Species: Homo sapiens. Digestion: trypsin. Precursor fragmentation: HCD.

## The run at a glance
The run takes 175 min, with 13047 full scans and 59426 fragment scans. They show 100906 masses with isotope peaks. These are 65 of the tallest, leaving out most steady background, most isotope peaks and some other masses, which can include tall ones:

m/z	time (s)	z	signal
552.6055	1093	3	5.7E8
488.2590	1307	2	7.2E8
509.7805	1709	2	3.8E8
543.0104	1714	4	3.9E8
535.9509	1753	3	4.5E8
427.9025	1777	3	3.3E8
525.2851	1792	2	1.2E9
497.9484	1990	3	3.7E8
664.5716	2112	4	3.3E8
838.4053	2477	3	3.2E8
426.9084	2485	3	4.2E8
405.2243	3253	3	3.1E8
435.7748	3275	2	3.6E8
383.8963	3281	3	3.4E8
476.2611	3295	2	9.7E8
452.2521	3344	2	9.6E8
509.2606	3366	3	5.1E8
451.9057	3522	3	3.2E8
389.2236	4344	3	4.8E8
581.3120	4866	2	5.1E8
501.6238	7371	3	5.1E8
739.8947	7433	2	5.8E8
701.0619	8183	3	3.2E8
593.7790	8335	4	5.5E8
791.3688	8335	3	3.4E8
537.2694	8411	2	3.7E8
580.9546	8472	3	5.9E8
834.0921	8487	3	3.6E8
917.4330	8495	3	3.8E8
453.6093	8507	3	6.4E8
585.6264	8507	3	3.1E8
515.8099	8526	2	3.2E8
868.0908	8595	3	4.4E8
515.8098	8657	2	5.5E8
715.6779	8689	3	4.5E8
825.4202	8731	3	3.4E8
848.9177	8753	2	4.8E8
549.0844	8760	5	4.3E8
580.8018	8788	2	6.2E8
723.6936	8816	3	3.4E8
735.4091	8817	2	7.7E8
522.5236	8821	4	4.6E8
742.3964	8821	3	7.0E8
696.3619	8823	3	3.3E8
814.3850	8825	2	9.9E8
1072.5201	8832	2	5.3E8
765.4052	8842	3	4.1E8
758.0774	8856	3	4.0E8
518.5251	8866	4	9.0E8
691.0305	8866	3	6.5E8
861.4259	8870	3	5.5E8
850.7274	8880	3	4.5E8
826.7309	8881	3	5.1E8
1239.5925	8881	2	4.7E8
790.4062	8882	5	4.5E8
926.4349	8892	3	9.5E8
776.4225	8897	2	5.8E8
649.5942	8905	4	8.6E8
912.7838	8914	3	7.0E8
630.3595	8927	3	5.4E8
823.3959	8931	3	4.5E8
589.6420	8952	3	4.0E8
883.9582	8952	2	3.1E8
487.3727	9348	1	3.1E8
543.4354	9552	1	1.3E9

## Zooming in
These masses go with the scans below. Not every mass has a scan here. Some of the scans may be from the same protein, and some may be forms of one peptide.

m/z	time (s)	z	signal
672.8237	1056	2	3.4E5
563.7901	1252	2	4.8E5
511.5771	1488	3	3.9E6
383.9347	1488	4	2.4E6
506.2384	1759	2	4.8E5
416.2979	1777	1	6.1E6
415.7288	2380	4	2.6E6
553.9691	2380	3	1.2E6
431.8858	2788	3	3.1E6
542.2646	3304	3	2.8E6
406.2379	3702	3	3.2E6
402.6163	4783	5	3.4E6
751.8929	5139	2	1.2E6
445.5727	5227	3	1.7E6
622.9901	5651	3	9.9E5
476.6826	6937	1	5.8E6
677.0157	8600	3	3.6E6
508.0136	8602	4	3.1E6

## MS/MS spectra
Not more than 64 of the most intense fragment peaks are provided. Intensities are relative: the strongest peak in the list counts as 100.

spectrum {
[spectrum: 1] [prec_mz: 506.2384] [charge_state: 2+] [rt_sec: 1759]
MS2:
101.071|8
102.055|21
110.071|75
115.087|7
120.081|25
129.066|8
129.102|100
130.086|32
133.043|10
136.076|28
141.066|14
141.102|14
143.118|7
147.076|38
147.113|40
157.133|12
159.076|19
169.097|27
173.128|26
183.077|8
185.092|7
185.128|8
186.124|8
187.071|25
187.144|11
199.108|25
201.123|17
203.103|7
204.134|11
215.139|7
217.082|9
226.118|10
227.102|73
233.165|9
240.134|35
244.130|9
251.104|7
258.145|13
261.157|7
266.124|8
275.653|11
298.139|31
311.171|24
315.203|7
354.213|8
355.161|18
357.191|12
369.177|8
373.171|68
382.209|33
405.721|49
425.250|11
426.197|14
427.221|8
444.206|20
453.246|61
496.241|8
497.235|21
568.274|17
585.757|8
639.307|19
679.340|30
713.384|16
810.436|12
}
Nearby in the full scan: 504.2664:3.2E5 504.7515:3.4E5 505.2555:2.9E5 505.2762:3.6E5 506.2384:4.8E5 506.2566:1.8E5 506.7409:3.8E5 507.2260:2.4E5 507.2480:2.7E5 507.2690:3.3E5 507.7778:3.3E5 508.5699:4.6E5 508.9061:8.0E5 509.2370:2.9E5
Ion assignments:
- 102.055: E immonium
- 129.066: y2-H2O+
- 147.076: y2+
- 159.076: a2+
- 187.071: b2+
- 355.161: b4+
- 373.171: y4+
- 426.197: b5+
- 444.206: y5+
- 497.235: b6+
- 568.274: b7+
- 639.307: b8+
Peptide call: GEPAAAAAPEAG
Confidence: 99%
Competing matches: -

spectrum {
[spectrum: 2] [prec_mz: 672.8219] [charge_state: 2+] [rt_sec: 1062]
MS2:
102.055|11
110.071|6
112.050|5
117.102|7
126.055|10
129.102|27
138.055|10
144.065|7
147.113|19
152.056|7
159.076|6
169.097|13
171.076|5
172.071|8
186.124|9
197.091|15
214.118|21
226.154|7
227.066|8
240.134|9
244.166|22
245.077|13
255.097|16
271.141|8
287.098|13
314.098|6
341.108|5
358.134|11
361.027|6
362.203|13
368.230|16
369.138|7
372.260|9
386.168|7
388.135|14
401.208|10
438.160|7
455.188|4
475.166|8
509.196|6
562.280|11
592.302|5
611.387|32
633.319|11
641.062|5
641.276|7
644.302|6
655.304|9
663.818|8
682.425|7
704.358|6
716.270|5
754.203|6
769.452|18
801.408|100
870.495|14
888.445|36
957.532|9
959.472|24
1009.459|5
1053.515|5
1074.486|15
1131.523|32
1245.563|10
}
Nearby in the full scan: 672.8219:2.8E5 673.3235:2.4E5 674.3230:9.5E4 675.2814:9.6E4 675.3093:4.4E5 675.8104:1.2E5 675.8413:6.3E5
Ion assignments:
- 102.055: E immonium
- 129.102: y1-H2O+
- 147.113: y1+
- 159.076: internal AS
- 169.097: internal PA
- 172.071: internal NG
- 186.124: a2+
- 197.091: b2-NH3+
- 214.118: b2+
- 240.134: internal PAA
- 271.141: b3+
- 287.098: internal NGD
- 358.134: internal NGDA
- 362.203: y4+
- 369.138: b4-NH3+
- 386.168: b4+
- 401.208: y9++
- 562.280: y6+
- 633.319: y7+
- 663.818: parent-H2O++
- 704.358: y8+
- 801.408: y9+
- 888.445: y10+
- 959.472: y11+
- 1074.486: y12+
- 1131.523: y13+
- 1245.563: y14+
Peptide call: VNGDASPAAAESGAK
Confidence: 99%
Competing matches: -

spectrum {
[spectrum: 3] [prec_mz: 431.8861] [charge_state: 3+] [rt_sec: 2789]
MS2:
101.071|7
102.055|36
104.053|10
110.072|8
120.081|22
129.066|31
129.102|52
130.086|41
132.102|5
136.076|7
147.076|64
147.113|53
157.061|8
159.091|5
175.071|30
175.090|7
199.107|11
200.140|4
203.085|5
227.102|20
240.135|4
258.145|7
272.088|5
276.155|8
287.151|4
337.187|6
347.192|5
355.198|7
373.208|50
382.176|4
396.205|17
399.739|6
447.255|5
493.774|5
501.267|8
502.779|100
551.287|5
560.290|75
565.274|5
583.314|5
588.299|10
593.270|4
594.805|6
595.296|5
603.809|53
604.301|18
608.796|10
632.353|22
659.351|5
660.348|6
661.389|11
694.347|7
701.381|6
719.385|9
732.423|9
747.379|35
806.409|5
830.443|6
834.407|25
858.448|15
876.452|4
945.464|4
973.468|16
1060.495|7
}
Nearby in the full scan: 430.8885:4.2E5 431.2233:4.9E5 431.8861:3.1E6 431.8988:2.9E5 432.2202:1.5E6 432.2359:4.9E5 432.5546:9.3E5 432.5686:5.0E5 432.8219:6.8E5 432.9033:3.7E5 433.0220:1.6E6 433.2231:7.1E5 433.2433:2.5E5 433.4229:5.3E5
Ion assignments:
- 101.071: internal GA-CO
- 102.055: E immonium
- 120.081: F immonium
- 129.066: internal GA
- 129.102: y1-H2O+
- 130.086: y1-NH3+
- 147.076: a2+
- 147.113: y1+
- 157.061: b2-H2O+
- 175.071: b2+
- 199.107: internal PE-CO
- 227.102: internal PE
- 258.145: y2-H2O+
- 272.088: b3-H2O+
- 276.155: y2+
- 355.198: y3-H2O+
- 373.208: y3+
- 493.774: y9-H2O++
- 501.267: y5+
- 502.779: y9++
- 551.287: y10-H2O++
- 560.290: y10++
- 565.274: a5+
- 588.299: y6+
- 593.270: b5+
- 594.805: y11-H2O++
- 595.296: y11-NH3++
- 603.809: y11++
- 701.381: y7+
Peptide call: SSDFRISGAPEK
Confidence: 99%
Competing matches: -

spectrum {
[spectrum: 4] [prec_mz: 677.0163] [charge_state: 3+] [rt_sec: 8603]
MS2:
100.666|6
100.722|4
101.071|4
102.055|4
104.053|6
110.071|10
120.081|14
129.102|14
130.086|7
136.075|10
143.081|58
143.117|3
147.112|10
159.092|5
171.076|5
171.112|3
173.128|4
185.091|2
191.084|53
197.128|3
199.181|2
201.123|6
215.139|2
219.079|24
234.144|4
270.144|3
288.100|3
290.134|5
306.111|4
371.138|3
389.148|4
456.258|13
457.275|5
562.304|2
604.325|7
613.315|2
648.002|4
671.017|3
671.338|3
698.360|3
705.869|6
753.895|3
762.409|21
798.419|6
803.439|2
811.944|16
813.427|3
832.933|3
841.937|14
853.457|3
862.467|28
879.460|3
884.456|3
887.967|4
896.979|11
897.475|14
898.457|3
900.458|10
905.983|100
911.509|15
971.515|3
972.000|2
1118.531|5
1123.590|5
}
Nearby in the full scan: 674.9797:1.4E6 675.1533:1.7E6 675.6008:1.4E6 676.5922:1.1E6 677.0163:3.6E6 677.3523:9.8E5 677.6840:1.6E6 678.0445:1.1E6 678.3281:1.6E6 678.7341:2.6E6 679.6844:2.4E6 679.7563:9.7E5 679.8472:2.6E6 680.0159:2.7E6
Ion assignments:
- 104.053: M immonium
- 120.081: F immonium
- 129.102: y1-H2O+
- 130.086: y1-NH3+
- 147.112: y1+
- 173.128: internal TV-CO
- 191.084: a2+
- 201.123: internal TV
- 219.079: b2+
- 234.144: y2+
- 288.100: b3-H2O+
- 306.111: b3+
- 389.148: b4-H2O+
- 456.258: y8++
- 604.325: y16+++
- 648.002: y17+++
- 671.017: parent-H2O+++
- 671.338: parent-NH3+++
- 705.869: y12++
- 753.895: y13-NH3++
- 762.409: y13++
- 811.944: y14++
- 853.457: y15-H2O++
- 862.467: y15++
- 896.979: y16-H2O++
- 897.475: y16-NH3++
- 898.457: b16++
- 905.983: y16++
- 911.509: y8+
- 1118.531: b10+
- 1123.590: y10+
Peptide call: SMSTVIRMPDGGFRLFSK
Confidence: 99%
Competing matches: -

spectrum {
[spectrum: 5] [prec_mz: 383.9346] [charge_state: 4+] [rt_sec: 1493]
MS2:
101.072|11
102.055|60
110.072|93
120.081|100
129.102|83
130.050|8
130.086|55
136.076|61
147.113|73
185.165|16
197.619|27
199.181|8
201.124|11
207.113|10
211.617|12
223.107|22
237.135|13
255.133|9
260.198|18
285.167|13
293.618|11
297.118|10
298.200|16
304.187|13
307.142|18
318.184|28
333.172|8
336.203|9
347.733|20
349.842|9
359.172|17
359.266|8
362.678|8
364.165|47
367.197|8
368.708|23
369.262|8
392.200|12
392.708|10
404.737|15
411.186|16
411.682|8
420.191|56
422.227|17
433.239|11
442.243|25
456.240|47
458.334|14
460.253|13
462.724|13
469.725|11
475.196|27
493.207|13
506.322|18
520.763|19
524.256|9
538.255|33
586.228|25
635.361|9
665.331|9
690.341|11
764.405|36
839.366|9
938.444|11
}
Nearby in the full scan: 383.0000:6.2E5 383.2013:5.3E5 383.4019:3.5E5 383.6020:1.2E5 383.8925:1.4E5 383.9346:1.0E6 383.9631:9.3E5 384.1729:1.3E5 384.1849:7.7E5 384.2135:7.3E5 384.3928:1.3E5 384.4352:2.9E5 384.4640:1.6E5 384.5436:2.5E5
Ion assignments:
- 102.055: E immonium
- 110.072: H immonium
- 120.081: F immonium
- 129.102: y1-H2O+
- 130.086: y1-NH3+
- 147.113: y1+
- 185.165: a2+
- 307.142: y2+
- 318.184: b5++
- 364.165: y3+
- 369.262: b3+
- 456.240: b7++
- 475.196: y4-H2O+
- 493.207: y4+
- 506.322: b4+
- 520.763: b8++
- 635.361: b5+
- 764.405: b6+
Peptide call: VLRHEEFEEGC[Carbamidomethyl]K
Confidence: 99%
Competing matches: -
Probable second peptide in the scan: RQHSSQDVHVVLK (4+, m/z 383.96): y2+ 260.198, b2+ 285.167, y3+ 359.266, b3+ 422.227, y4+ 458.334, b8+ 938.444

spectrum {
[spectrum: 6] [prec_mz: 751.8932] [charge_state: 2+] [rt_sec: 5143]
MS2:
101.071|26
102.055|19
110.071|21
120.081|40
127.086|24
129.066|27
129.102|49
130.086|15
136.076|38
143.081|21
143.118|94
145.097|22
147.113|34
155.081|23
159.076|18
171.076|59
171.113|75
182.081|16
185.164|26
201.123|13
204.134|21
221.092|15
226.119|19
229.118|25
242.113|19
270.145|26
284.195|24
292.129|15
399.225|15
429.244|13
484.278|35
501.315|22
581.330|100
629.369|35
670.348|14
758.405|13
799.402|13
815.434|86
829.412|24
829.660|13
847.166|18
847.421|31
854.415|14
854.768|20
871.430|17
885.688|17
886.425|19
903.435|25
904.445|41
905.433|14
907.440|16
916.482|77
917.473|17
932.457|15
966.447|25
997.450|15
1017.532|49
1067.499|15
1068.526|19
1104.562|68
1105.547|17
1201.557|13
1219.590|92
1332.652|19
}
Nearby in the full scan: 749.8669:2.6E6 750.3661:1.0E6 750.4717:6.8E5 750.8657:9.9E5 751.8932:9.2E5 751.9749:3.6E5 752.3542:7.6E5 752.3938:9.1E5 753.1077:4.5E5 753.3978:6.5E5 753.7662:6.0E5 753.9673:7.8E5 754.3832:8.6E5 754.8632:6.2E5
Ion assignments:
- 101.071: Q immonium
- 102.055: E immonium
- 143.118: a2+
- 171.113: b2+
- 284.195: b3+
- 399.225: b4+
- 501.315: y4+
- 629.369: y5+
- 670.348: b7-H2O+
- 758.405: y6+
- 815.434: y7+
- 916.482: y8+
- 1017.532: y9+
- 1104.562: y10+
- 1201.557: y11-H2O+
- 1219.590: y11+
- 1332.652: y12+
Peptide call: GIIDSTTGEQRQVV
Confidence: 99%
Competing matches: -

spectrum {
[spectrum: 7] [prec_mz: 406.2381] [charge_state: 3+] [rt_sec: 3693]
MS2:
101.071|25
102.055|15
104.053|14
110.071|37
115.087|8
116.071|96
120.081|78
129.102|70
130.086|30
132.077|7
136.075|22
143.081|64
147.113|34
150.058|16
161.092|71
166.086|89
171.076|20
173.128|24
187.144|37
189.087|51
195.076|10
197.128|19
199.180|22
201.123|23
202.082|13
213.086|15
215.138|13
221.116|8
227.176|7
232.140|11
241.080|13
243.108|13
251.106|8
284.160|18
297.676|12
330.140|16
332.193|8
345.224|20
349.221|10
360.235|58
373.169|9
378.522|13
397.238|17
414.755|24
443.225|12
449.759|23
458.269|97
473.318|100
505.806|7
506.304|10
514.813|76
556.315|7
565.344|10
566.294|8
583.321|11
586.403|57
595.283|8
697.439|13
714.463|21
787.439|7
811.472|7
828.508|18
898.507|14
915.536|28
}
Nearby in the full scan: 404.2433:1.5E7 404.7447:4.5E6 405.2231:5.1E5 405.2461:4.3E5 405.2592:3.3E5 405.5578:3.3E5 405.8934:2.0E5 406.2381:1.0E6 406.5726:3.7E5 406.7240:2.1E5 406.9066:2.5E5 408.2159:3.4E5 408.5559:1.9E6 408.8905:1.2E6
Ion assignments:
- 101.071: Q immonium
- 129.102: y1-H2O+
- 130.086: y1-NH3+
- 147.113: y1+
- 161.092: a2+
- 171.076: b2-H2O+
- 173.128: internal LS-CO
- 187.144: internal TL-CO
- 189.087: b2+
- 197.128: internal TL-H2O
- 199.180: internal LL-CO
- 201.123: internal LS
- 202.082: internal SN
- 215.138: internal TL
- 227.176: internal LL
- 243.108: internal NQ
- 284.160: b3-H2O+
- 330.140: internal SNQ
- 349.221: y6-NH3++
- 360.235: y3+
- 414.755: y7++
- 443.225: internal LSNQ
- 449.759: y8-NH3++
- 458.269: y8++
- 473.318: y4+
- 505.806: y9-H2O++
- 506.304: y9-NH3++
- 514.813: y9++
- 586.403: y5+
- 697.439: y6-NH3+
- 714.463: y6+
- 811.472: y7-NH3+
- 828.508: y7+
- 898.507: y8-NH3+
- 915.536: y8+
Peptide call: STLSNQLLGRK
Confidence: 99%
Competing matches: -

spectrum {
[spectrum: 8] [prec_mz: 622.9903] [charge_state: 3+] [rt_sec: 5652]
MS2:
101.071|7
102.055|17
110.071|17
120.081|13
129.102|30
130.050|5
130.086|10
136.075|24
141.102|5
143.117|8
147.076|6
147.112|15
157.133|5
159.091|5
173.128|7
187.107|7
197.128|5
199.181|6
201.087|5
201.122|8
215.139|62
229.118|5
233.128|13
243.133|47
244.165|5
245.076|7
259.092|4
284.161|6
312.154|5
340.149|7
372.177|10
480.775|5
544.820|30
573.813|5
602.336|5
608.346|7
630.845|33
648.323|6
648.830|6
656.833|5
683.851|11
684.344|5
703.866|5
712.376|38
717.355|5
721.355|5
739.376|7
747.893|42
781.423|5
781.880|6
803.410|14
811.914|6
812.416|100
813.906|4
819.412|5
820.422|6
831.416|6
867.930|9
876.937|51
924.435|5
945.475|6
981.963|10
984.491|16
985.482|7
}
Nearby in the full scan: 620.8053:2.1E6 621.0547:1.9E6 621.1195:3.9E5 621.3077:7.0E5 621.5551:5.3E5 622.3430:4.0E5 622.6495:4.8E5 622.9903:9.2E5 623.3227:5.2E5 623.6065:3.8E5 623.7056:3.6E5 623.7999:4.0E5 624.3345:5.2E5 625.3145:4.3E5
Ion assignments:
- 102.055: E immonium
- 129.102: y1-H2O+
- 130.086: y1-NH3+
- 136.075: Y immonium
- 147.112: y1+
- 187.107: internal VS
- 201.087: internal EA
- 215.139: a2+
- 243.133: b2+
- 259.092: internal EE
- 372.177: b3+
- 544.820: y9++
- 602.336: y10++
- 630.845: y11++
- 703.866: y12-NH3++
- 712.376: y12++
- 739.376: y13-NH3++
- 747.893: y13++
- 803.410: y14-H2O++
- 812.416: y14++
- 867.930: y15-H2O++
- 876.937: y15++
Peptide call: IEEAYGDVSGLC[Carbamidomethyl]RRLK via the M+1 peak
Confidence: 99%
Competing matches: -

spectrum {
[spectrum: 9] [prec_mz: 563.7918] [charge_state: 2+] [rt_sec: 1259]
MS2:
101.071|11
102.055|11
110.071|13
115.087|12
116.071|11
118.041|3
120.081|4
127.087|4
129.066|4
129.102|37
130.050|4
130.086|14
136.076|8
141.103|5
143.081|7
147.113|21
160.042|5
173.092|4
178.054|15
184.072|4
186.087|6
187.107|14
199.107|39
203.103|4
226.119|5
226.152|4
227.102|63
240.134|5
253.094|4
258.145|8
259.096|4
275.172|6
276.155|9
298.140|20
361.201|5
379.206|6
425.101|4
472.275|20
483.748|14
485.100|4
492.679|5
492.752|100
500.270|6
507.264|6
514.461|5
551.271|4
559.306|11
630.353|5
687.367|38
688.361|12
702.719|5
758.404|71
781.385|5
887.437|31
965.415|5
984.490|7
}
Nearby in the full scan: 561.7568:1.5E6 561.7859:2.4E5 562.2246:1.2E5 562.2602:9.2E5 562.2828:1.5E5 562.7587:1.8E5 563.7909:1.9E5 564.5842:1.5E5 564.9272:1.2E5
Ion assignments:
- 101.071: internal AG-CO
- 102.055: E immonium
- 115.087: a2+
- 129.066: internal AG
- 129.102: y1-H2O+
- 130.086: y1-NH3+
- 143.081: b2+
- 147.113: y1+
- 199.107: internal PE-CO
- 227.102: internal PE
- 240.134: b3+
- 258.145: y2-H2O+
- 276.155: y2+
- 298.140: internal APE
- 472.275: y4+
- 483.748: y10-H2O++
- 492.752: y10++
- 559.306: y5+
- 630.353: y6+
- 687.367: y7+
- 758.404: y8+
- 887.437: y9+
- 984.490: y10+
Peptide call: AAPEAGASPVEK
Confidence: 99%
Competing matches: -

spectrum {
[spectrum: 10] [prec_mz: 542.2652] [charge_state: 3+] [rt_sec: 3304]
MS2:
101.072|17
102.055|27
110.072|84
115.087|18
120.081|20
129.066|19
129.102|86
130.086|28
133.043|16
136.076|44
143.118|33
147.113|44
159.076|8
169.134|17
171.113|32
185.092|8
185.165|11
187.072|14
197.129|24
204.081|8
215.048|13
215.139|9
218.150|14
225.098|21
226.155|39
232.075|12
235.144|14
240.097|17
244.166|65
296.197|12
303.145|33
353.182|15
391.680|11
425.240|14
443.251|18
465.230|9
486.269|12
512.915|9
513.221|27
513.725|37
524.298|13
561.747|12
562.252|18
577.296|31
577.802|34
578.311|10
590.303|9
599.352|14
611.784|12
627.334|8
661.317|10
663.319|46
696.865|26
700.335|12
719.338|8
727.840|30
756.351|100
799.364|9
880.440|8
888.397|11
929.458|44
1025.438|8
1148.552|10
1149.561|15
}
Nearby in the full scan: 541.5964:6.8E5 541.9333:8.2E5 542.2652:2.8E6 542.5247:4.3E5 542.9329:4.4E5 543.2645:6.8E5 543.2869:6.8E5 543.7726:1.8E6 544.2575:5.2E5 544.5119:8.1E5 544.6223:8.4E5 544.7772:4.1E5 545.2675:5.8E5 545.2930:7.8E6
Ion assignments:
- 102.055: E immonium
- 120.081: F immonium
- 129.102: y1-H2O+
- 130.086: y1-NH3+
- 143.118: a2+
- 147.113: y1+
- 171.113: b2+
- 218.150: y2+
- 486.269: internal VTRE
- 577.296: y10++
- 577.802: y10++ iso1
- 663.319: y12++
- 727.840: y13++
- 756.351: y14++
Peptide call: LGEGDSSVTREEFAK
Confidence: 99%
Competing matches: -

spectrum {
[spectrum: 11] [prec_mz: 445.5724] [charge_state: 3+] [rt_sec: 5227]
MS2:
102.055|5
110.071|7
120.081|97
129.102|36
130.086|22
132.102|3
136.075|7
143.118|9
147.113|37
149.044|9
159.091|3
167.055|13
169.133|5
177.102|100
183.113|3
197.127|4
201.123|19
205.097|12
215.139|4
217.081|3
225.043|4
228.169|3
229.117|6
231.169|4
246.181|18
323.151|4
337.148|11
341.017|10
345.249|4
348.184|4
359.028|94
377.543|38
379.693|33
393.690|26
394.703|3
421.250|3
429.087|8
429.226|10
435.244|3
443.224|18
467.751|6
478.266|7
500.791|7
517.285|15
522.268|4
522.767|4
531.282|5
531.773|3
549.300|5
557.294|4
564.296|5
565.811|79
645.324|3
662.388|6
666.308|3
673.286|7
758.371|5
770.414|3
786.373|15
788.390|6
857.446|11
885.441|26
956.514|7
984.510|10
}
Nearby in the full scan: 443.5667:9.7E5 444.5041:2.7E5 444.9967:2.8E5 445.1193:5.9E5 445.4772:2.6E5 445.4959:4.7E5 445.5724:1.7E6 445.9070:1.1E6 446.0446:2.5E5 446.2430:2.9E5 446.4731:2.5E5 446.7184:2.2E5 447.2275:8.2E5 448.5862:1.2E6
Ion assignments:
- 120.081: F immonium
- 129.102: y1-H2O+
- 130.086: y1-NH3+
- 147.113: y1+
- 169.133: internal PV-CO
- 177.102: a2+
- 197.127: internal PV
- 205.097: b2+
- 228.169: y2-H2O+
- 246.181: y2+
- 345.249: y3+
- 377.543: y9+++
- 467.751: y7++
- 517.285: y8++
- 557.294: y9-NH3++
- 565.811: y9++
- 673.286: internal PVRC[Carbamidomethyl]C[Carbamidomethyl]
- 786.373: internal PVRC[Carbamidomethyl]C[Carbamidomethyl]I
Peptide call: GFPVRC[Carbamidomethyl]C[Carbamidomethyl]IVVK
Confidence: 95%
Competing matches: -

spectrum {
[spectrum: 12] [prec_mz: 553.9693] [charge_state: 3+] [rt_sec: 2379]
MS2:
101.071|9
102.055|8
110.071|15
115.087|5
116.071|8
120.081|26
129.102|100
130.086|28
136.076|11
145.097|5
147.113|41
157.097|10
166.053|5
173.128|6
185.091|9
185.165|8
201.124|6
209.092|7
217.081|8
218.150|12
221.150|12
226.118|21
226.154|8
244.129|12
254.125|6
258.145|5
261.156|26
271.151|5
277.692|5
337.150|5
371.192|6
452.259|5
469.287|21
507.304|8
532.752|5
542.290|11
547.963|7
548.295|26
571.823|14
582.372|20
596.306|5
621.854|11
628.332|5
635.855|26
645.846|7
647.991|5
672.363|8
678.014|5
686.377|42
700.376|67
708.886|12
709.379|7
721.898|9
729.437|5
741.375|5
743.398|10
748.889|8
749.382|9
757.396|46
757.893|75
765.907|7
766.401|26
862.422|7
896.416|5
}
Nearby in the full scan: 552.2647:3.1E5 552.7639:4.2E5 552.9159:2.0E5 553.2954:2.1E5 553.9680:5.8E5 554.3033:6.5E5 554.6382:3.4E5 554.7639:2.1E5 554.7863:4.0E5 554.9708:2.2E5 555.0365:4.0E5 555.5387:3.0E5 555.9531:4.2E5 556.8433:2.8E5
Ion assignments:
- 101.071: Q immonium
- 102.055: E immonium
- 120.081: F immonium
- 129.102: y1-H2O+
- 130.086: y1-NH3+
- 147.113: y1+
- 244.129: y2-NH3+
- 254.125: b3-NH3+
- 261.156: y2+
- 271.151: b3+
- 452.259: b5-NH3+
- 469.287: b5+
- 507.304: b9++
- 547.963: parent-H2O+++
- 548.295: parent-NH3+++
- 571.823: b10++
- 582.372: b6+
- 596.306: y9++
- 635.855: b11++
- 645.846: y10++
- 686.377: y11-H2O++
- 700.376: b12++
- 729.437: b7+
- 748.889: b13-NH3++
- 757.396: b13++
- 757.893: b13++ iso1
Peptide call: GGRVVIFQREQENK
Confidence: 99%
Competing matches: -

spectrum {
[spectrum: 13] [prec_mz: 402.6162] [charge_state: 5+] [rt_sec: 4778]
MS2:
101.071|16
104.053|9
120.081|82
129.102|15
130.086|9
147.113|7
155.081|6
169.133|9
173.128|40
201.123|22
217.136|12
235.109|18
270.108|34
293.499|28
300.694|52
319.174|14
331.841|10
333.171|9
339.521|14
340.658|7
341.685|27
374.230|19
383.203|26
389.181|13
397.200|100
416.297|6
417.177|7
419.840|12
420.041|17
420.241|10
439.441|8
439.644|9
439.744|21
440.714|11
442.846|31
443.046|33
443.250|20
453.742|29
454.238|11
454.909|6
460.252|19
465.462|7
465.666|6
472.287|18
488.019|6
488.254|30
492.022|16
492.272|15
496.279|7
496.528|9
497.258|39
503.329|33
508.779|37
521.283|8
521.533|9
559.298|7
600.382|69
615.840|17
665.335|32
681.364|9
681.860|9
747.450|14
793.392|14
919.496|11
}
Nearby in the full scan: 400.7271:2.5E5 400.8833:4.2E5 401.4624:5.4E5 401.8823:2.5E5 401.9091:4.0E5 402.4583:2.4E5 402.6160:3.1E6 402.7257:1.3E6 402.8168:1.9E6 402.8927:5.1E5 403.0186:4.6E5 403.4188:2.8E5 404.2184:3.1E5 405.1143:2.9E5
Ion assignments:
- 101.071: Q immonium
- 120.081: F immonium
- 129.102: y1-H2O+
- 130.086: y1-NH3+
- 147.113: y1+
- 155.081: internal PG
- 173.128: internal IS-CO
- 201.123: internal IS
- 270.108: internal PGD
- 300.694: y5++
- 331.841: b8+++
- 333.171: b5++
- 339.521: y9+++
- 374.230: y6++
- 383.203: b10+++
- 397.200: b6++
- 416.297: y3+
- 417.177: internal PGDF
- 453.742: b7++
- 460.252: y8++
- 488.254: b8-H2O++
- 497.258: b8++
- 503.329: y4+
- 508.779: y9++
- 600.382: y5+
- 665.335: b5+
- 747.450: y6+
- 793.392: b6+
- 919.496: y8+
Peptide call: IEREHQISPGDFPSLRK
Confidence: 99%
Competing matches: -

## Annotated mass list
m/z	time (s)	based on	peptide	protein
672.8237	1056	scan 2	VNGDASPAAAESGAK	MARCKS
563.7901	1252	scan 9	AAPEAGASPVEK	MARCKS
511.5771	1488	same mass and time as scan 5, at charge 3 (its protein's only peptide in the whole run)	VLRHEEFEEGC[Carbamidomethyl]K	GLOD4 (or a close relative) (rests on one peptide)
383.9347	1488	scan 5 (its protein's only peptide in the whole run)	VLRHEEFEEGC[Carbamidomethyl]K	GLOD4 (or a close relative) (rests on one peptide)
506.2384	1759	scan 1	GEPAAAAAPEAG	MARCKS
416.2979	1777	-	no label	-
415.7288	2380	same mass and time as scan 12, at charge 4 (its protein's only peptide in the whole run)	GGRVVIFQREQENK	PPP2R2D (rests on one peptide)
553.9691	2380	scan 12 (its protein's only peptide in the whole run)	GGRVVIFQREQENK	PPP2R2D (rests on one peptide)
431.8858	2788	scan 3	SSDFRISGAPEK	MAG
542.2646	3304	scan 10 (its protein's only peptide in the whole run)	LGEGDSSVTREEFAK	SNX32 (rests on one peptide)
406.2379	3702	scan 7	STLSNQLLGRK	ERAL1
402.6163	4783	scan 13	IEREHQISPGDFPSLRK	EHD1
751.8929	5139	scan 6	GIIDSTTGEQRQVV	ATP2B3
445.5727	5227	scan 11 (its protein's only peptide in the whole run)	GFPVRC[Carbamidomethyl]C[Carbamidomethyl]IVVK	ACSS2 (rests on one peptide)
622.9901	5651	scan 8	IEEAYGDVSGLC[Carbamidomethyl]RRLK via the M+1 peak	ATP2B3
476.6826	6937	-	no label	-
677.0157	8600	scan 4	SMSTVIRMPDGGFRLFSK	ATP2B3
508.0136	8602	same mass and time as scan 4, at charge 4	SMSTVIRMPDGGFRLFSK	ATP2B3

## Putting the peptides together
- Scans 1, 2 and 9: 3 peptides of Myristoylated alanine-rich C-kinase substrate (MARCKS, P29966). These scans cover residues 41-55 and 88-105 of its 332 residues.
- Scans 4, 6 and 8: 3 peptides of Plasma membrane calcium-transporting ATPase 3 (ATP2B3, Q16720). These scans cover residues 49-64, 582-599 and 776-789 of its 1220 residues.